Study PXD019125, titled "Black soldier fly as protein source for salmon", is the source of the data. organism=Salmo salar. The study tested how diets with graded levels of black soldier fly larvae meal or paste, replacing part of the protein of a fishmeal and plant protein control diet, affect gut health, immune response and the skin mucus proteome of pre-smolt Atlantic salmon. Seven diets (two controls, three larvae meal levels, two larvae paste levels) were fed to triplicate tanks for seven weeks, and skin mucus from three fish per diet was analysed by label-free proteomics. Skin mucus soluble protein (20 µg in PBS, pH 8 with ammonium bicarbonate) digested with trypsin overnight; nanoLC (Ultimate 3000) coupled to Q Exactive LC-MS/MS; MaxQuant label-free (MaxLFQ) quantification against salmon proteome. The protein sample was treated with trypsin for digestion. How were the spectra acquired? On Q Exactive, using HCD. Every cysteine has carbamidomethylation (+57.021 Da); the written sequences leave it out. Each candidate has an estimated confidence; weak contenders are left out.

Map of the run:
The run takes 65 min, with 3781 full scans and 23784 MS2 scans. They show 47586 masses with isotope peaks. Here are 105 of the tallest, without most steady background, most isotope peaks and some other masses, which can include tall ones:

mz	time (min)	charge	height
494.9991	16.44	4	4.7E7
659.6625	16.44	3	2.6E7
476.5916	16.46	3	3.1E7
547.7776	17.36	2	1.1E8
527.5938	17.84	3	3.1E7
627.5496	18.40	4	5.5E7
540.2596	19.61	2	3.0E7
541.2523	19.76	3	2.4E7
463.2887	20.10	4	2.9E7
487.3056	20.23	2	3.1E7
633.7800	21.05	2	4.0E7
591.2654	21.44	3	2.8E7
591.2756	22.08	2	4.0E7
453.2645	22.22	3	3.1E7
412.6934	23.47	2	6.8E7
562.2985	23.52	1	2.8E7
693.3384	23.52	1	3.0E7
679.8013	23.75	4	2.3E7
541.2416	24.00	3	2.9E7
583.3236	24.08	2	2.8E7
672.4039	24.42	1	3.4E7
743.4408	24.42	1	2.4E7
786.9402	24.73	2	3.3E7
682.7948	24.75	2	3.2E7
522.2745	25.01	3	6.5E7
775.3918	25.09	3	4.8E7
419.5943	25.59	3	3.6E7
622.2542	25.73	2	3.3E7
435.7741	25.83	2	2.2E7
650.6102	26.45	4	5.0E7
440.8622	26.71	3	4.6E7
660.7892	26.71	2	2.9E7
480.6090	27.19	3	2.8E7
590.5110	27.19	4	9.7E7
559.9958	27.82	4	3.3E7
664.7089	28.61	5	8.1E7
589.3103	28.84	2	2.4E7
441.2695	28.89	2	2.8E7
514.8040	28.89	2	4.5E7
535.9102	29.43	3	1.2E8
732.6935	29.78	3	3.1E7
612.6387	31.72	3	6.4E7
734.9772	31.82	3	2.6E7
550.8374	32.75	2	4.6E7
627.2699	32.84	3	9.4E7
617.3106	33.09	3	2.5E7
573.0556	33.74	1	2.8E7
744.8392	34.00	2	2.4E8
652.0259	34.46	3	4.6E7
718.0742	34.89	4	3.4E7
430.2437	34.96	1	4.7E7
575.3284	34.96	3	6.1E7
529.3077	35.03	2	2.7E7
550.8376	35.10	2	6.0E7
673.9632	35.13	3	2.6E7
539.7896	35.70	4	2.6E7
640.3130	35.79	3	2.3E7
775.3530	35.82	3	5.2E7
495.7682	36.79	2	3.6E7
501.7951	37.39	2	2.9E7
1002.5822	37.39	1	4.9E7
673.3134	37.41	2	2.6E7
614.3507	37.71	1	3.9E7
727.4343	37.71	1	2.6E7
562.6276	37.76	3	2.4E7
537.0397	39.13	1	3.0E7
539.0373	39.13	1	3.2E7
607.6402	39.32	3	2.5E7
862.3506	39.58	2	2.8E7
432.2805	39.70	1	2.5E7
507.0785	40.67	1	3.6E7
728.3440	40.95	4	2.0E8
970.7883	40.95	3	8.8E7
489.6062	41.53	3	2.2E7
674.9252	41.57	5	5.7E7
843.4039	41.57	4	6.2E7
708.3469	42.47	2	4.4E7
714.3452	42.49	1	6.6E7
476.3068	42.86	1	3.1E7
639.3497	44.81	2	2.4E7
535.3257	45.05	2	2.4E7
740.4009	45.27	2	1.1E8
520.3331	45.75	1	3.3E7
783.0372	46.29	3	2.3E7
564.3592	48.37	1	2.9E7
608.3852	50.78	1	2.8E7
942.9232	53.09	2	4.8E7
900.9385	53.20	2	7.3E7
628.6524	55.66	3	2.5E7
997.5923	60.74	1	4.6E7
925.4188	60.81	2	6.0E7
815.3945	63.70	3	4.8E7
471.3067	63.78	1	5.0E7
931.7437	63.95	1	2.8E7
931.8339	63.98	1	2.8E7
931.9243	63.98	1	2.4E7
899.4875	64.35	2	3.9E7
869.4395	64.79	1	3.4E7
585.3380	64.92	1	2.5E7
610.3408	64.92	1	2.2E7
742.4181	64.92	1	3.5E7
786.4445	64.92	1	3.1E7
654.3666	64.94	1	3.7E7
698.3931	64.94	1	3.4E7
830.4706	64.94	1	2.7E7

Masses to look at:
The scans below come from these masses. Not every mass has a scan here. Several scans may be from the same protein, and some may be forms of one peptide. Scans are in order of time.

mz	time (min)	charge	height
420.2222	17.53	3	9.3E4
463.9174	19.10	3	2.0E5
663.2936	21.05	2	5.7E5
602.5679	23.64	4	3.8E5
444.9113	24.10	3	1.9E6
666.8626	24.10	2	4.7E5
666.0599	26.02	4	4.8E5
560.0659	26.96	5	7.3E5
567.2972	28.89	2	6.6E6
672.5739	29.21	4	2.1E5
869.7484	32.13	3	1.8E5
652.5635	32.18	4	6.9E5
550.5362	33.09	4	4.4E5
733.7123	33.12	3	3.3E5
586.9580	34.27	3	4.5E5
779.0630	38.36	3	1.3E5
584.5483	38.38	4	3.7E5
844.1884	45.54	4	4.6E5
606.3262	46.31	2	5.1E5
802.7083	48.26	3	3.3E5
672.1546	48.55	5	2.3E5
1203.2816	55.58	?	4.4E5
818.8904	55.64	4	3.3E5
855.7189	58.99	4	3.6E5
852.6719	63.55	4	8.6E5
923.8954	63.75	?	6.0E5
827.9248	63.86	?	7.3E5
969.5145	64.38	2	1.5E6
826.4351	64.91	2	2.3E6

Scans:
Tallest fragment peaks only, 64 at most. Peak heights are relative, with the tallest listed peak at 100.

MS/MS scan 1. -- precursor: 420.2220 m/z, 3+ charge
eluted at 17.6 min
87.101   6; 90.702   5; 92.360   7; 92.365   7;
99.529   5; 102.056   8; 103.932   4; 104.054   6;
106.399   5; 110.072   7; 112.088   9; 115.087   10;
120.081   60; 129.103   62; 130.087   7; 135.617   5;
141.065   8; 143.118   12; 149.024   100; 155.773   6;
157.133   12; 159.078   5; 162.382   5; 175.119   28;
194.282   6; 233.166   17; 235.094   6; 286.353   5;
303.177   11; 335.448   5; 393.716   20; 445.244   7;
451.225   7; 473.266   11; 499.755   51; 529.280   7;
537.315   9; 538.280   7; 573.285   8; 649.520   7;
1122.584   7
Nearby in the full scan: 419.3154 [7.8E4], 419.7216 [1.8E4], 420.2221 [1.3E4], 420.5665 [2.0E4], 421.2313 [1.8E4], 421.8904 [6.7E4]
Proposed peptide: IFPDRTPEQR
Conf.: fairly confident, 95%
Protein: Uncharacterized protein (LOC123729671, A0ABM3DRH9)
Ions assigned:
175.119  y1 +R
303.177  y2 +Q
529.280  y4 +PE
393.716  y6²⁺ +RT
451.225  y7²⁺ +D
499.755  y8²⁺ +P
573.285  y9²⁺ +F
233.166  a2
102.056  imm. E
112.088  imm. R-NH3
120.081  imm. F

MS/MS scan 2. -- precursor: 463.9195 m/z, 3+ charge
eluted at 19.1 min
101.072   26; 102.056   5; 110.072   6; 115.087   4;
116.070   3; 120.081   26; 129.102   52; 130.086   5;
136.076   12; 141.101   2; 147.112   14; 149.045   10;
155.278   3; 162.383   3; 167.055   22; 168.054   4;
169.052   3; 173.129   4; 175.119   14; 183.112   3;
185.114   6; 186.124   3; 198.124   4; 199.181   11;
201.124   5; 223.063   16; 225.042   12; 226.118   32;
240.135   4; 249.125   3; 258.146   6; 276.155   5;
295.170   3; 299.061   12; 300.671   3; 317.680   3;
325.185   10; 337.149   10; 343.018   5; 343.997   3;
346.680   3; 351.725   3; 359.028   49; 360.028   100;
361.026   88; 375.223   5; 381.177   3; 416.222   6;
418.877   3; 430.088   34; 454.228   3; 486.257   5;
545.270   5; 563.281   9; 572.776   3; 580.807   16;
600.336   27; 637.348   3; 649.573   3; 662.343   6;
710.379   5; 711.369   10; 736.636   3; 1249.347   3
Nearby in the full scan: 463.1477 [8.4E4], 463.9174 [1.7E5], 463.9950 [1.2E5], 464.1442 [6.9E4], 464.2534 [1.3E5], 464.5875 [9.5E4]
Proposed peptide: GKEFTVQPQVEK
Conf.: confident, 99%
Protein: Glutamine amidotransferase-like class 1 domain-containing protein 3, mitochondrial (LOC106612300, A0A1S3SWU6)
Ions assigned:
147.112  y1 +K
276.155  y2 +E
375.223  y3 +V
600.336  y5 +PQ
300.671  y5²⁺
186.124  b2 +GK
563.281  b5 +EFT
129.102  y1-H2O
130.086  y1-NH3
258.146  y2-H2O
486.257  y4-NH3
710.379  y6-H2O
711.369  y6-NH3
545.270  b5-H2O
101.072  imm. Q
102.056  imm. E
120.081  imm. F

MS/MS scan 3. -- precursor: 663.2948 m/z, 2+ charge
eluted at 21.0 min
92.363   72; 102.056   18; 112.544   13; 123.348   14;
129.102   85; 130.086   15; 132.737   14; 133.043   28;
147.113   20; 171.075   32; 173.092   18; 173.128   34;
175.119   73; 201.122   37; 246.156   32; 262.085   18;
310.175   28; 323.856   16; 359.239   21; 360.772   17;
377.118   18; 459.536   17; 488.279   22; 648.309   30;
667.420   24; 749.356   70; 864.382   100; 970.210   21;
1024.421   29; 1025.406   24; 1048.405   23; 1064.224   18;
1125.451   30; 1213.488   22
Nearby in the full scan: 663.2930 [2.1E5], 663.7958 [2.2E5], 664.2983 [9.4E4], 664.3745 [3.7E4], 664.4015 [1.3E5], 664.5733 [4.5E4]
Proposed peptide: LSTCDTCEIAR
Conf.: confident, 99%
Protein: AMP deaminase (LOC106561496, A0A1S3KQY5)
Ions assigned:
175.119  y1 +R
246.156  y2 +A
359.239  y3 +I
488.279  y4 +E
648.309  y5 +C
749.356  y6 +T
864.382  y7 +D
1024.421  y8 +C
1125.451  y9 +T
201.122  b2 +LS
173.128  a2
262.085  int TC
102.056  imm. E
133.043  imm. C(cam)

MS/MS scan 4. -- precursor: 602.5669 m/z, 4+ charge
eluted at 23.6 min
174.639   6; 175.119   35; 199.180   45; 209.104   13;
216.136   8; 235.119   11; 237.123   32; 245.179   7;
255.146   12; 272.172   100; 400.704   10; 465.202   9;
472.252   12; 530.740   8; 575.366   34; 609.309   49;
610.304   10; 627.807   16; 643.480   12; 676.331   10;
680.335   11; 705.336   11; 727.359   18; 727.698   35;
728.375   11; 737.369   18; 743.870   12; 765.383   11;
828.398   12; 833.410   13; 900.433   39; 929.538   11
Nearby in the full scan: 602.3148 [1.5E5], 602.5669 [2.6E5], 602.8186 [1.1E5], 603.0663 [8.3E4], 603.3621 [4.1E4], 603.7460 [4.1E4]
Proposed peptide: IIKEVAHELEESKYQHAEPR as its M+1 isotope
Conf.: fairly confident, 90%
Protein: AMP deaminase (LOC106561496, A0A1S3KQY5)
Ions assigned:
175.119  y1 +R
272.172  y2 +P
472.252  y4 +AE
609.309  y5 +H
737.369  y6 +Q
900.433  y7 +Y
743.870  y12²⁺
727.359  y18³⁺
255.146  y2-NH3
199.180  a2
209.104  int AH
216.136  int SK
727.698  y18³⁺ 13C

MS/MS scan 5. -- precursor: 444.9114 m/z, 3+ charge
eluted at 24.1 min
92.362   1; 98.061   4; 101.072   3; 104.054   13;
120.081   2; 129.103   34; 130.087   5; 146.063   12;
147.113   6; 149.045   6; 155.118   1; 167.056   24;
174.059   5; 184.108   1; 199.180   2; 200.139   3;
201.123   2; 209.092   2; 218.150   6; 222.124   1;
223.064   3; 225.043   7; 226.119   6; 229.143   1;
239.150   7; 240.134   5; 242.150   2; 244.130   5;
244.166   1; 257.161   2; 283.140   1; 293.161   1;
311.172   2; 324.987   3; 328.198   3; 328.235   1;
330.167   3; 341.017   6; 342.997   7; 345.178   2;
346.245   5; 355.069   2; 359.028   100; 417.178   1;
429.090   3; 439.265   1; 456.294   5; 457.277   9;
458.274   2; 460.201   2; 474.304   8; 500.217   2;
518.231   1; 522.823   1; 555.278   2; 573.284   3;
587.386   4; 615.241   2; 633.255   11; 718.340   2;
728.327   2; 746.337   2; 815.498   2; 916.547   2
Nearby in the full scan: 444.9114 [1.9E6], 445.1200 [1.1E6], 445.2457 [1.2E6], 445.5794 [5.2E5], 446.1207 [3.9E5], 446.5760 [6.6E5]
Proposed peptide: [+42.0106]-MDKTDLIQKAK
Conf.: confident, 99%
Protein: 14-3-3 protein theta (143B1, B5XF08)
Ions assigned:
147.113  y1 +K
218.150  y2 +A
346.245  y3 +K
474.304  y4 +Q
587.386  y5 +I
815.498  y7 +DL
916.547  y8 +T
522.823  y9²⁺ +K
174.059  b1 +[+42.0106]-M
417.178  b3 +DK
209.092  b3²⁺
518.231  b4 +T
633.255  b5 +D
746.337  b6 +L
129.103  y1-H2O
130.087  y1-NH3
200.139  y2-H2O
201.123  y2-NH3
328.235  y3-H2O
456.294  y4-H2O
457.277  y4-NH3
229.143  y4-NH3²⁺
500.217  b4-H2O
615.241  b5-H2O
728.327  b6-H2O
146.063  a1
718.340  a6
328.198  int QKA
330.167  int TDL
345.178  int DKT
460.201  int DKTD
101.072  imm. Q
104.054  imm. M

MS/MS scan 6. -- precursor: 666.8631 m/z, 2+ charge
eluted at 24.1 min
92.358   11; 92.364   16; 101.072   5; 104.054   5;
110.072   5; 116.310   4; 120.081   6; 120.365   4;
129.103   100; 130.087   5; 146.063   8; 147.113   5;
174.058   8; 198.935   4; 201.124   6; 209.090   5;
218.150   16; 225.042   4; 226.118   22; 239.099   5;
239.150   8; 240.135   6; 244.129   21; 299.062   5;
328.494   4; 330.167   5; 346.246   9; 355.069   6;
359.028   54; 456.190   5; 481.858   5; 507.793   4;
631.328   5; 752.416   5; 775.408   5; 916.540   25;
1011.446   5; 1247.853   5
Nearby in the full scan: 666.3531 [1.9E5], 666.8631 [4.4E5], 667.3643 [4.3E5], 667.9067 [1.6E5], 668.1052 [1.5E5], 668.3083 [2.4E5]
The same neutral mass as scan 5, at another charge and at about the same time. The peaks in common include scan 5's b1, y1, y2, y3 and y8.
Proposed peptide: [+42.0106]-MDKTDLIQKAK
Conf.: confident, 99%
Protein: 14-3-3 protein theta (143B1, B5XF08)
Ions assigned:
147.113  y1 +K
218.150  y2 +A
346.246  y3 +K
916.540  y8
174.058  b1 +[+42.0106]-M
129.103  y1-H2O
130.087  y1-NH3
201.124  y2-NH3
146.063  a1
330.167  int TDL
101.072  imm. Q
104.054  imm. M

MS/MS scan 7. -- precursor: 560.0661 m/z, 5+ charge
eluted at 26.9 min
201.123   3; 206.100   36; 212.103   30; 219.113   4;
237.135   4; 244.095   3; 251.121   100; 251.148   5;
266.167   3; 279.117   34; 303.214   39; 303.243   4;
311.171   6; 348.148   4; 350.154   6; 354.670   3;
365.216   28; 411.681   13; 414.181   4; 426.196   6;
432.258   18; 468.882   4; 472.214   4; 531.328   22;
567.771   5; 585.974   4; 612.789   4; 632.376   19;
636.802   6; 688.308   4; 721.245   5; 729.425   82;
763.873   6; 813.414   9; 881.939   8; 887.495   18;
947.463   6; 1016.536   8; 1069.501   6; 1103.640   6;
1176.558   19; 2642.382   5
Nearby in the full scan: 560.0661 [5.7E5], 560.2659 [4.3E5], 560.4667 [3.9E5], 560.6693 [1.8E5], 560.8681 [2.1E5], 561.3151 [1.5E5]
Proposed peptide: MFAPNVDQMHVVNHCEGTPTVEKR
Conf.: confident, 99%
Protein: Glutamine amidotransferase-like class 1 domain-containing protein 3, mitochondrial (LOC106612300, A0A1S3SWU6)
Ions assigned:
303.214  y2 +KR
432.258  y3 +E
531.328  y4 +V
266.167  y4²⁺
632.376  y5 +T
729.425  y6 +P
365.216  y6²⁺
887.495  y8 +GT
1016.536  y9 +E
1176.558  y10 +C
763.873  y13²⁺ +VNH
813.414  y14²⁺ +V
881.939  y15²⁺ +H
947.463  y16²⁺ +M
279.117  b2 +MF
350.154  b3 +A
251.121  a2
201.123  int TV
212.103  int PN
219.113  int FA
237.135  int HV
244.095  int DQ
311.171  int PNV
426.196  int PNVD

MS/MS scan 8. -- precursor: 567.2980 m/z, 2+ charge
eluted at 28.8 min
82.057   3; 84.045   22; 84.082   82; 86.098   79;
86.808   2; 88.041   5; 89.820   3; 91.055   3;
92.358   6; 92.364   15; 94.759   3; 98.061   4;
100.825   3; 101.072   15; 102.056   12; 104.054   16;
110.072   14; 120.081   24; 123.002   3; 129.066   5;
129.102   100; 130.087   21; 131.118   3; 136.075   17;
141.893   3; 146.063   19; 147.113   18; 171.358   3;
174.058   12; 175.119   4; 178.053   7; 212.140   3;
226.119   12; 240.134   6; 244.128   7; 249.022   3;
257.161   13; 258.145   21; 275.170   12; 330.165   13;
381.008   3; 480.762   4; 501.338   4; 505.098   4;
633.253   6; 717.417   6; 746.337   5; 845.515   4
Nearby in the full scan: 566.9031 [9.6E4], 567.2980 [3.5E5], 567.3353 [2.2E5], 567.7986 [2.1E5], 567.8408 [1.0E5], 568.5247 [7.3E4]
Compared with scan 6, the neutral mass is about 199.13 Da lighter. Shared peaks include that scan's b1 and y1. Moved by the same mass: scan 6's y8 to 717.417 (y6 here).
Proposed peptide: [+42.0106]-MDKTDLIQK
Conf.: confident, 99%
Protein: 14-3-3 protein theta (143B1, B5XF08)
Ions assigned:
147.113  y1 +K
275.170  y2 +Q
501.338  y4 +LI
717.417  y6 +TD
845.515  y7 +K
174.058  b1 +[+42.0106]-M
633.253  b5
746.337  b6 +L
129.102  y1-H2O
130.087  y1-NH3
257.161  y2-H2O
258.145  y2-NH3
146.063  a1
330.165  int TDL
84.045  imm. Q-NH3
84.082  imm. K-NH3
86.098  imm. L/I
88.041  imm. D
101.072  imm. Q
104.054  imm. M

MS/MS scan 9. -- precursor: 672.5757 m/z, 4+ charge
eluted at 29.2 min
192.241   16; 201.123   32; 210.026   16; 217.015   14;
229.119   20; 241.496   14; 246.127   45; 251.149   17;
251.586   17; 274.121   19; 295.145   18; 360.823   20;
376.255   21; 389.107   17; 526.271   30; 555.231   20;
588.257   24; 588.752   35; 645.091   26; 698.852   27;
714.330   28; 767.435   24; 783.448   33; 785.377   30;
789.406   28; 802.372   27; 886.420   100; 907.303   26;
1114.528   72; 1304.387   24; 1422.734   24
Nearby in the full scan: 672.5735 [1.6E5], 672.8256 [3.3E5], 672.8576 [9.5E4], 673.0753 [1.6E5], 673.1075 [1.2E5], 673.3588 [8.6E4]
Proposed peptide: TVCLGEGAKEESNVVEVTAMNHQGK
Conf.: tentative, 60%
Protein: Nucleoplasmin-like protein NO29 (NO29, B9ENY6), if the peptide is right
Ions assigned:
714.330  y6
785.377  y7 +A
886.420  y8 +T
1114.528  y10 +EV
201.123  b2 +TV

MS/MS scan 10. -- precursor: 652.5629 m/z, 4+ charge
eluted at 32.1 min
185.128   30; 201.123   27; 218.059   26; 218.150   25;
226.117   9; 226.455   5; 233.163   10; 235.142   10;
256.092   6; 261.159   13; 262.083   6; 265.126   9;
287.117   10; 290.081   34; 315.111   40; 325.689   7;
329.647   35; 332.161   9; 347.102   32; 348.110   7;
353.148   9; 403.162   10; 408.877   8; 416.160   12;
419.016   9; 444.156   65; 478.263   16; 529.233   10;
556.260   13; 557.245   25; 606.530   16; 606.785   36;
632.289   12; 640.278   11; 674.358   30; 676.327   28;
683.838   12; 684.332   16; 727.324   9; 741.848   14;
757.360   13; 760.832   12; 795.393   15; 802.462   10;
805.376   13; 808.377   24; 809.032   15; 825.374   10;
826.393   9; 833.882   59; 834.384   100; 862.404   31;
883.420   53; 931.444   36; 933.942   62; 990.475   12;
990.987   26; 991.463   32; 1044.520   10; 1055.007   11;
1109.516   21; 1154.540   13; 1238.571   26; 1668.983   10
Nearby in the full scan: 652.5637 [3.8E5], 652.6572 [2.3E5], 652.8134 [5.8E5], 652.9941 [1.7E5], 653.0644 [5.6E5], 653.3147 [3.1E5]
Proposed peptide: ALPGCEITVGQDKECERWPYAK
Conf.: confident, 99%
Protein: Glutamine amidotransferase-like class 1 domain-containing protein 3, mitochondrial (LOC106612300, A0A1S3SWU6)
Ions assigned:
218.150  y2 +AK
478.263  y4 +PY
1109.516  y8
1238.571  y9 +E
683.838  y10²⁺ +K
805.376  y12²⁺ +QD
833.882  y13²⁺ +G
556.260  y13³⁺
883.420  y14²⁺ +V
933.942  y15²⁺ +T
990.475  y16²⁺ +I
1055.007  y17²⁺ +E
808.377  y20³⁺ +PGC
606.530  y20⁴⁺
185.128  b2 +AL
201.123  y2-NH3
825.374  y13-NH3²⁺
1154.540  y19-H2O²⁺
315.111  int PGC
332.161  int PYA
347.102  int GCE
403.162  int CEI
444.156  int PGCE
606.785  y20⁴⁺ 13C
834.384  y13²⁺ 13C
Apparently also in the isolation window: ARFLADKYEWDVSEAR (3+, m/z 652.66): b6 674.358, y6 676.327, b7 802.462, y7 862.404

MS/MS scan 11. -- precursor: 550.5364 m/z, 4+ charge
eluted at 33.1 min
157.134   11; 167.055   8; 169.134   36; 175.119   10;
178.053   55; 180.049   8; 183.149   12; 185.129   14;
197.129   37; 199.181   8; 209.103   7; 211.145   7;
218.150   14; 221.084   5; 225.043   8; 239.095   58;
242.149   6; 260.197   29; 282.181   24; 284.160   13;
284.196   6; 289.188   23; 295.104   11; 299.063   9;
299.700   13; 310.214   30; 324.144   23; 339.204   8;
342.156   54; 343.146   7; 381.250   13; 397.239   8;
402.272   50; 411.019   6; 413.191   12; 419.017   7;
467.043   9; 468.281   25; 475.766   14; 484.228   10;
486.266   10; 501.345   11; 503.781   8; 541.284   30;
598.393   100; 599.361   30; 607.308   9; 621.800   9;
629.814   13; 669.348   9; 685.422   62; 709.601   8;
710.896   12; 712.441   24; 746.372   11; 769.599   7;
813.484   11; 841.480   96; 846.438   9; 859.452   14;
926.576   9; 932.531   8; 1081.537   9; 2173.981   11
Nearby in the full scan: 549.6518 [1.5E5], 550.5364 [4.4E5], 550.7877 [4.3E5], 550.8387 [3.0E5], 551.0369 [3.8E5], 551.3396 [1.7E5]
Proposed peptide: GFHAAGKPLAMCCISPVLAAK
Conf.: confident, 99%
Protein: Glutamine amidotransferase-like class 1 domain-containing protein 3, mitochondrial (LOC106612300, A0A1S3SWU6)
Ions assigned:
218.150  y2 +AK
289.188  y3 +A
402.272  y4 +L
501.345  y5 +V
598.393  y6 +P
299.700  y6²⁺
685.422  y7 +S
342.156  b3 +GFH
413.191  b4 +A
484.228  b5 +A
669.348  b7 +GK
475.766  b10²⁺ +PLA
541.284  b11²⁺ +M
324.144  b3-H2O
282.181  int PLA
284.160  int SPV
284.196  int VLA
310.214  int PVL
381.250  int PVLA

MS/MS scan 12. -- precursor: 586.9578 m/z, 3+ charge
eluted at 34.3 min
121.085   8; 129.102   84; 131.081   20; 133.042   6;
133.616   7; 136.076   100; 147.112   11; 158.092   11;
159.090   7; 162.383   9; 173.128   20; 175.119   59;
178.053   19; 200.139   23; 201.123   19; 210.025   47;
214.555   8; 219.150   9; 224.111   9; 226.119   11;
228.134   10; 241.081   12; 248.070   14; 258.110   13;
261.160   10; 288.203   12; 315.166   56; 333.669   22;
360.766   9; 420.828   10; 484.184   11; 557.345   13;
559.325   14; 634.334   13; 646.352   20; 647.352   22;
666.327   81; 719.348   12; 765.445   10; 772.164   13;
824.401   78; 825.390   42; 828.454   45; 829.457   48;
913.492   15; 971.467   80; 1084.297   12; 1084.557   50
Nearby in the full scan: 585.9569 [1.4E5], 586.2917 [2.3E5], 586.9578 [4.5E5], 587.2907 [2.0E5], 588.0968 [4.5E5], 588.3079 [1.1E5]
Proposed peptide: SCTVNILFGTPQEHR
Conf.: fairly confident, 90%
Protein: Nuclear receptor coactivator 5 isoform X1 (ncoa5, A0ABM3DQ68)
Ions assigned:
175.119  y1 +R
666.327  y5
333.669  y5²⁺
824.401  y7 +GT
971.467  y8 +F
1084.557  y9 +L
248.070  b2 +SC
158.092  y1-NH3
315.166  int TVN
133.042  imm. C(cam)

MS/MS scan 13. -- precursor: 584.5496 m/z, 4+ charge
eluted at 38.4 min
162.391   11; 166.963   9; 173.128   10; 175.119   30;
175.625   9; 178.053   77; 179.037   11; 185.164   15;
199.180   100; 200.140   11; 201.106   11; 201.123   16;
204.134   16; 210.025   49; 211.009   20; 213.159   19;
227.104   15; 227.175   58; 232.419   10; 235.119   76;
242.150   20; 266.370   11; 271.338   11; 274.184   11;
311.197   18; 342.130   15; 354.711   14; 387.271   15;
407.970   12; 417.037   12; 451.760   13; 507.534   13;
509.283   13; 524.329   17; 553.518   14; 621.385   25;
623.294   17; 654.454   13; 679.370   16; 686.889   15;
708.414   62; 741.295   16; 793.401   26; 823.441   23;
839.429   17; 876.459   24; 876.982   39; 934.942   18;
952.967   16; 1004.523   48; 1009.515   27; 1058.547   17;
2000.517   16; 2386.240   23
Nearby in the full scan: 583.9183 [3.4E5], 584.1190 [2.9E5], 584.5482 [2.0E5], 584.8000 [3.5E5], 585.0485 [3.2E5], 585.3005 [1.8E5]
Proposed peptide: LLLQPMKEEDEWDSPHIVR
Conf.: confident, 99%
Protein: procollagen-proline 4-dioxygenase (p4ha2, A0ABM3CNR0)
Ions assigned:
175.119  y1 +R
274.184  y2 +V
387.271  y3 +I
524.329  y4 +H
621.385  y5 +P
311.197  y5²⁺
708.414  y6 +S
354.711  y6²⁺
823.441  y7 +D
1009.515  y8 +W
623.294  y15³⁺
227.175  b2 +LL
199.180  a2

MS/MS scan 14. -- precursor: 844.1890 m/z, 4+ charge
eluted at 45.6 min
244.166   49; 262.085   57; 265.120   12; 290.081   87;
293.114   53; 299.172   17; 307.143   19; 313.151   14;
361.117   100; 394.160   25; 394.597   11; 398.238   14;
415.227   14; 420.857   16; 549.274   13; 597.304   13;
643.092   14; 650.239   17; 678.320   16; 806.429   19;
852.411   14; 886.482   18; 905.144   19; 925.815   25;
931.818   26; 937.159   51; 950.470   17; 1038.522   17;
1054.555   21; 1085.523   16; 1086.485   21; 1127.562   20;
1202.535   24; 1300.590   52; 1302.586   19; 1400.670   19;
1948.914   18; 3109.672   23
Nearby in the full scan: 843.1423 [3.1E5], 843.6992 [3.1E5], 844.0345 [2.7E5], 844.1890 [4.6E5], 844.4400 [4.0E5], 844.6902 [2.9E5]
Proposed peptide: no reliable match

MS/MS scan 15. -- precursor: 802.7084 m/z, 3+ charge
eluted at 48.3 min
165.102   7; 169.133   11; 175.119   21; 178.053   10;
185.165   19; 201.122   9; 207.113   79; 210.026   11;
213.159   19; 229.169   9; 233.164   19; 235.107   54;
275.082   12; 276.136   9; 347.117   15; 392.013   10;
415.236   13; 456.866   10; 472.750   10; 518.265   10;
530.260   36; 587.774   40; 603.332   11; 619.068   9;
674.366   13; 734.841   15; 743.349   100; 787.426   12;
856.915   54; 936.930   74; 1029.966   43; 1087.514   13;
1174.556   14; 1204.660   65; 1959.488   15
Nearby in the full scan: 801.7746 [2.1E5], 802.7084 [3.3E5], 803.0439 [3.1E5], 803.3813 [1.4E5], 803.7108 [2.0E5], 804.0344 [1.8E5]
Proposed peptide: SFLWCNLPVDDDDINAAERR
Conf.: confident, 99%
Protein: Uncharacterized protein (LOC123729671, A0ABM3DRH9)
Ions assigned:
175.119  y1 +R
415.236  y7²⁺
472.750  y8²⁺ +D
530.260  y9²⁺ +D
1174.556  y10 +D
587.774  y10²⁺
743.349  y13²⁺ +PVD
856.915  y15²⁺ +NL
936.930  y16²⁺ +C
1029.966  y17²⁺ +W
235.107  b2 +SF
734.841  y13-NH3²⁺
207.113  a2
275.082  int CN
347.117  int WC

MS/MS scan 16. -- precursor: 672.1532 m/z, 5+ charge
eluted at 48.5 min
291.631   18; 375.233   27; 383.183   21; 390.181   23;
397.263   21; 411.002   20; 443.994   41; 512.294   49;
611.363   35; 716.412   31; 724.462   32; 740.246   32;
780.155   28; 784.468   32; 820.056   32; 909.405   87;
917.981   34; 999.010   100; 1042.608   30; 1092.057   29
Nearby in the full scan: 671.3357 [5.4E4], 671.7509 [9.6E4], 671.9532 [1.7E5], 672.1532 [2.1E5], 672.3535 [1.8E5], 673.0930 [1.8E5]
Proposed peptide: VKCVAIILSGCGVYDGTEIHEASAVLVHLSR as its M+3 isotope
Conf.: tentative, 60%
Protein: Glutamine amidotransferase-like class 1 domain-containing protein 3, mitochondrial (LOC106612300, A0A1S3SWU6), if the peptide is right
Ions assigned:
375.233  y3 +LSR
512.294  y4 +H
611.363  y5 +V
716.412  y13²⁺
999.010  y18²⁺
784.468  b7

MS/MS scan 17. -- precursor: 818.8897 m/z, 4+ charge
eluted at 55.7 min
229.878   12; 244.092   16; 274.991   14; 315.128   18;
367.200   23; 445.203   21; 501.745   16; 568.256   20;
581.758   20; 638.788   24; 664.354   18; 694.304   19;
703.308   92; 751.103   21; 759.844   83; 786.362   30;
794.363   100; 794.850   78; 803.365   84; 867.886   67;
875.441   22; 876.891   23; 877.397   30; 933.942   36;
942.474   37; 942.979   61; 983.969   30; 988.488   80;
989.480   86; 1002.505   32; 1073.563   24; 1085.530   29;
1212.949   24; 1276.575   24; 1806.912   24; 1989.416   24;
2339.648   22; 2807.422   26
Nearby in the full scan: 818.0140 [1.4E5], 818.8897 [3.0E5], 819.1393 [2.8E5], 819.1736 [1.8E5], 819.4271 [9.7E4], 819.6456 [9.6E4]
Proposed peptide: MAYRHETLCNELSFLVEAVKTEASGTQGE as its M+2 isotope
Conf.: fairly confident, 90%
Protein: AMP deaminase (LOC106561496, A0A1S3KQY5)
Ions assigned:
445.203  b7²⁺
501.745  b8²⁺ +L
581.758  b9²⁺ +C
1276.575  b10 +N
638.788  b10²⁺
703.308  b11²⁺ +E
759.844  b12²⁺ +L
803.365  b13²⁺ +S
876.891  b14²⁺ +F
315.128  y3-H2O
989.480  y19-NH3²⁺
694.304  b11-H2O²⁺
794.363  b13-H2O²⁺
794.850  b13-NH3²⁺
867.886  b14-H2O²⁺
244.092  int NE
877.397  b14²⁺ 13C

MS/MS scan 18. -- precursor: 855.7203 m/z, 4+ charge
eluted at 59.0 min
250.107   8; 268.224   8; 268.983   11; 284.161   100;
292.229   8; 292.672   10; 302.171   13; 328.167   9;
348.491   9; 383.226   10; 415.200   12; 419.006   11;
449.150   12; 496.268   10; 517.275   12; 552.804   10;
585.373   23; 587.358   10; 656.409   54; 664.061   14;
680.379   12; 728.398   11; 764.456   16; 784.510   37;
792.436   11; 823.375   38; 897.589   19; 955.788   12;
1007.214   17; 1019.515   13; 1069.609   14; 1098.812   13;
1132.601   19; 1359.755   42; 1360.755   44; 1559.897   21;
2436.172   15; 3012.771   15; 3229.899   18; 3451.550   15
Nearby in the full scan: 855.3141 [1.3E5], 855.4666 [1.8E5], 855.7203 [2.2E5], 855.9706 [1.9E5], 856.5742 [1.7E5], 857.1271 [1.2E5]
Proposed peptide: TISVPVANLHINCLPMVSLGEFELKAPVTIR as its M+1 isotope
Conf.: fairly confident, 85%
Protein: Nucleoplasmin-like protein NO29 (NO29, B9ENY6)
Ions assigned:
585.373  y5
656.409  y6 +A
784.510  y7 +K
897.589  y8 +L
587.358  y10²⁺ +FE
1359.755  y12 +GE
680.379  y12²⁺
1559.897  y14 +SL
302.171  b3 +TIS
284.161  b3-H2O
383.226  b4-H2O
328.167  int PMV
415.200  int PMVS
1360.755  y12 13C

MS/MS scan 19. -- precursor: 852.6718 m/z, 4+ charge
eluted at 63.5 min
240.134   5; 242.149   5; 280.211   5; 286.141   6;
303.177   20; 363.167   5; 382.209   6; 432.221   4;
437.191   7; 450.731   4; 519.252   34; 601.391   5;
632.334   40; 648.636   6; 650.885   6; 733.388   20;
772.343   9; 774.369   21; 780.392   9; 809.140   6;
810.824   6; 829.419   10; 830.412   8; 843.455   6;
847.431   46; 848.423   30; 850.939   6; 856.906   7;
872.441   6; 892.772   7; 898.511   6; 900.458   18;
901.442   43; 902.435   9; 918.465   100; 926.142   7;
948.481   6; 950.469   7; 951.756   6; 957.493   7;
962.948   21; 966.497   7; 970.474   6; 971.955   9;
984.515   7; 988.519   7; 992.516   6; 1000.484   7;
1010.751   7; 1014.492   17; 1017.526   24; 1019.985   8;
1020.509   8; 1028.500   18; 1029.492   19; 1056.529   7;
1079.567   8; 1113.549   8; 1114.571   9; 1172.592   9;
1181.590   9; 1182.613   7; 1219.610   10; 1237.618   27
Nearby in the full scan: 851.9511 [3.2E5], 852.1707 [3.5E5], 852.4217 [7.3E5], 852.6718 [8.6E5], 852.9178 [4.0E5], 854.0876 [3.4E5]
Proposed peptide: GLDENKDGKVSFQEYMTLIGYVANTLSEQR as its M+2 isotope
Conf.: confident, 99%
Protein: S100-A16 (S10AG, B5XDV1)
Ions assigned:
303.177  y2 +QR
432.221  y3 +E
519.252  y4 +S
632.334  y5 +L
733.388  y6 +T
847.431  y7 +N
918.465  y8 +A
1017.526  y9 +V
1237.618  y11 +GY
286.141  b3 +GLD
772.343  b7
1056.529  b10 +GKV
774.369  b14²⁺
971.955  b17²⁺ +YMT
1028.500  b18²⁺ +L
1113.549  b20²⁺ +IG
829.419  y7-H2O
830.412  y7-NH3
900.458  y8-H2O
901.442  y8-NH3
450.731  y8-H2O²⁺
1219.610  y11-H2O
962.948  b17-H2O²⁺
1019.985  b18-NH3²⁺
363.167  int SFQ

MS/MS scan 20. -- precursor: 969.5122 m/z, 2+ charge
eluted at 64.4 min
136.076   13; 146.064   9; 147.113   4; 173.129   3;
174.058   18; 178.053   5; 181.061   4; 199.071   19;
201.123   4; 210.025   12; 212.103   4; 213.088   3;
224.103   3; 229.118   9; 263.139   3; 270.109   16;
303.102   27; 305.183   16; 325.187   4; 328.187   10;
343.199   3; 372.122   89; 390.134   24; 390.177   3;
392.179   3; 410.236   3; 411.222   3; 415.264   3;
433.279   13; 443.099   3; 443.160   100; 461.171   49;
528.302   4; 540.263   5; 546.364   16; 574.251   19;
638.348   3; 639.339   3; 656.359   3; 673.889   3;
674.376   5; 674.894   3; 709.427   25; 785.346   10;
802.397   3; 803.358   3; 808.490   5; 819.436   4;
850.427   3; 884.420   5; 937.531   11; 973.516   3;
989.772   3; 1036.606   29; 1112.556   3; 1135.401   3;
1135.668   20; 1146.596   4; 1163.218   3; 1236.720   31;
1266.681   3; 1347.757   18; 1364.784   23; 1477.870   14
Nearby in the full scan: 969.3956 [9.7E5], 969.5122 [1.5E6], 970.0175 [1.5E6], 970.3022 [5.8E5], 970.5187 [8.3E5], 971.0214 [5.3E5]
Proposed peptide: [+42.0106]-MESAIQTVVEVYLKSAK
Conf.: confident, 99%
Protein: S100-A16 (S10AG, B5XDV1)
Ions assigned:
147.113  y1 +K
305.183  y3 +SA
433.279  y4 +K
546.364  y5 +L
709.427  y6 +Y
808.490  y7 +V
937.531  y8 +E
1036.606  y9 +V
1135.668  y10 +V
1236.720  y11 +T
1364.784  y12 +Q
1477.870  y13 +I
174.058  b1 +[+42.0106]-M
303.102  b2 +E
390.134  b3 +S
461.171  b4 +A
574.251  b5 +I
803.358  b7 +QT
201.123  y2-NH3
415.264  y4-H2O
1347.757  y12-NH3
673.889  y12-H2O²⁺
674.376  y12-NH3²⁺
372.122  b3-H2O
443.160  b4-H2O
785.346  b7-H2O
884.420  b8-H2O
146.064  a1
229.118  int VE
263.139  int VY
325.187  int IQT-H2O
328.187  int VVE
343.199  int IQT
136.076  imm. Y

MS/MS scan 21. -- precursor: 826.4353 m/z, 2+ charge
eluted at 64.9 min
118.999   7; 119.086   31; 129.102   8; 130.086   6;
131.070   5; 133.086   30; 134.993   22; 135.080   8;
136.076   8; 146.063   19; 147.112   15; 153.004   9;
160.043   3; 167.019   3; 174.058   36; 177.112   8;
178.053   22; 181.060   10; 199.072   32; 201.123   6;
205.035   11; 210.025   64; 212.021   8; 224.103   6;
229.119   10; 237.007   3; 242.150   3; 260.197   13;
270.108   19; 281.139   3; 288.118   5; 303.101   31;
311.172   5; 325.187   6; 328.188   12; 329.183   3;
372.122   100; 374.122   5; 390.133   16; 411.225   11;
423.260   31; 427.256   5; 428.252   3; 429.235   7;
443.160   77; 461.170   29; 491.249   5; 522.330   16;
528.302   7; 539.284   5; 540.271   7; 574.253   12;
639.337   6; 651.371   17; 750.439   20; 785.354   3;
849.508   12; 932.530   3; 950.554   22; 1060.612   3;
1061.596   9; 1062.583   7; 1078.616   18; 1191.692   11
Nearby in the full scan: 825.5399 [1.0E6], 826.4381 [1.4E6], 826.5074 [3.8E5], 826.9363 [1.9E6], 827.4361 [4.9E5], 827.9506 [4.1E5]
Relative to scan 20, the neutral mass is about 286.15 Da lighter. Shared peaks include that scan's b1, b2, b3, b4, b5 and y1. Moved by the same mass: scan 20's y7 to 522.330 (y4 here), y8 to 651.371 (y5 here), y9 to 750.439 (y6 here), y10 to 849.508 (y7 here), y11 to 950.554 (y8 here).
Proposed peptide: [+42.0106]-MESAIQTVVEVYLK
Conf.: confident, 99%
Protein: S100-A16 (S10AG, B5XDV1)
Ions assigned:
147.112  y1 +K
260.197  y2 +L
423.260  y3 +Y
522.330  y4 +V
651.371  y5 +E
750.439  y6 +V
849.508  y7 +V
950.554  y8 +T
1078.616  y9 +Q
1191.692  y10 +I
174.058  b1 +[+42.0106]-M
303.101  b2 +E
390.133  b3 +S
461.170  b4 +A
574.253  b5 +I
129.102  y1-H2O
130.086  y1-NH3
1060.612  y9-H2O
1061.596  y9-NH3
372.122  b3-H2O
443.160  b4-H2O
785.354  b7-H2O
146.063  a1
201.123  int TV
229.119  int VE
242.150  int IQ
270.108  int ESA-H2O
288.118  int ESA
311.172  int QTV-H2O
328.188  int VVE
329.183  int QTV
427.256  int VVEV
428.252  int QTVV
429.235  int TVVE
491.249  int VEVY
136.076  imm. Y

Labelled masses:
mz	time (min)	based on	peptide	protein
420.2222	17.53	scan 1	IFPDRTPEQR	Uncharacterized protein (A0ABM3DRH9)
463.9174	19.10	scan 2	GKEFTVQPQVEK	Glutamine amidotransferase-like class 1 domain-containing protein 3, mitochondrial (A0A1S3SWU6)
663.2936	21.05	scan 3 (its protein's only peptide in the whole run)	LSTCDTCEIAR	AMP deaminase (A0A1S3KQY5) (rests on one peptide)
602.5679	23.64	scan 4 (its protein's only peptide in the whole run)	IIKEVAHELEESKYQHAEPR as its M+1 isotope	AMP deaminase (A0A1S3KQY5) (rests on one peptide)
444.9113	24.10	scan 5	[+42.0106]-MDKTDLIQKAK	143B1
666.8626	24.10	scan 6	[+42.0106]-MDKTDLIQKAK	143B1
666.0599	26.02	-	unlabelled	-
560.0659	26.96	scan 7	MFAPNVDQMHVVNHCEGTPTVEKR	Glutamine amidotransferase-like class 1 domain-containing protein 3, mitochondrial (A0A1S3SWU6)
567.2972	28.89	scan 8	[+42.0106]-MDKTDLIQK	143B1
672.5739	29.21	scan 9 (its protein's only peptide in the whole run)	TVCLGEGAKEESNVVEVTAMNHQGK (uncertain)	NO29, if the peptide is right (rests on one peptide)
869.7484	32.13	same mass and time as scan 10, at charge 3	ALPGCEITVGQDKECERWPYAK	Glutamine amidotransferase-like class 1 domain-containing protein 3, mitochondrial (A0A1S3SWU6)
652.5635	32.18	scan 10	ALPGCEITVGQDKECERWPYAK	Glutamine amidotransferase-like class 1 domain-containing protein 3, mitochondrial (A0A1S3SWU6)
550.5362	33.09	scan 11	GFHAAGKPLAMCCISPVLAAK	Glutamine amidotransferase-like class 1 domain-containing protein 3, mitochondrial (A0A1S3SWU6)
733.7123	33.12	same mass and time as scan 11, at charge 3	GFHAAGKPLAMCCISPVLAAK	Glutamine amidotransferase-like class 1 domain-containing protein 3, mitochondrial (A0A1S3SWU6)
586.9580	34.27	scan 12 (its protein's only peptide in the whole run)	SCTVNILFGTPQEHR	ncoa5 (rests on one peptide)
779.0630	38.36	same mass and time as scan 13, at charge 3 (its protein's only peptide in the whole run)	LLLQPMKEEDEWDSPHIVR	p4ha2 (rests on one peptide)
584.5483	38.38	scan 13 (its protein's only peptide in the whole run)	LLLQPMKEEDEWDSPHIVR	p4ha2 (rests on one peptide)
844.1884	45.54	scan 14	unlabelled	-
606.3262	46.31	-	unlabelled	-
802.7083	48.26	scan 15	SFLWCNLPVDDDDINAAERR	Uncharacterized protein (A0ABM3DRH9)
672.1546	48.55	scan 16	VKCVAIILSGCGVYDGTEIHEASAVLVHLSR as its M+3 isotope (uncertain)	Glutamine amidotransferase-like class 1 domain-containing protein 3, mitochondrial (A0A1S3SWU6), if the peptide is right
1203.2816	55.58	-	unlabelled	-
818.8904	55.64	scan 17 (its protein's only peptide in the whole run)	MAYRHETLCNELSFLVEAVKTEASGTQGE as its M+2 isotope	AMP deaminase (A0A1S3KQY5) (rests on one peptide)
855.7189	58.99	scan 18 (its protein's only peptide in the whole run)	TISVPVANLHINCLPMVSLGEFELKAPVTIR as its M+1 isotope	NO29 (rests on one peptide)
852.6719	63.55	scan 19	GLDENKDGKVSFQEYMTLIGYVANTLSEQR as its M+2 isotope	S10AG
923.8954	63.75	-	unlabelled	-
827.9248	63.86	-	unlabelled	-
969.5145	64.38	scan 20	[+42.0106]-MESAIQTVVEVYLKSAK	S10AG
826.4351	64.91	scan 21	[+42.0106]-MESAIQTVVEVYLK	S10AG

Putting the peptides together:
- Scans 1 and 15: 2 peptides of Uncharacterized protein (LOC123729671, A0ABM3DRH9). These scans cover residues 92-111 and 116-125 of its 343 residues.
- Scans 2, 7, 10 and 11: 4 peptides of Glutamine amidotransferase-like class 1 domain-containing protein 3, mitochondrial (LOC106612300, A0A1S3SWU6). These scans cover residues 39-62, 109-120 and 124-166 of its 224 residues. Scan 16 may belong here too.
- Scans 3, 4 and 17: 3 peptides of AMP deaminase (LOC106561496, A0A1S3KQY5). These scans cover residues 435-454, 703-713 and 754-782 of its 782 residues.
- Scans 5, 6 and 8: 2 peptides of 14-3-3 protein theta (143B1, B5XF08). These scans cover residues 1-11 of its 250 residues.
- Scans 19, 20 and 21: 3 peptides of S100-A16 (S10AG, B5XDV1). These scans cover residues 1-17 and 54-83 of its 92 residues.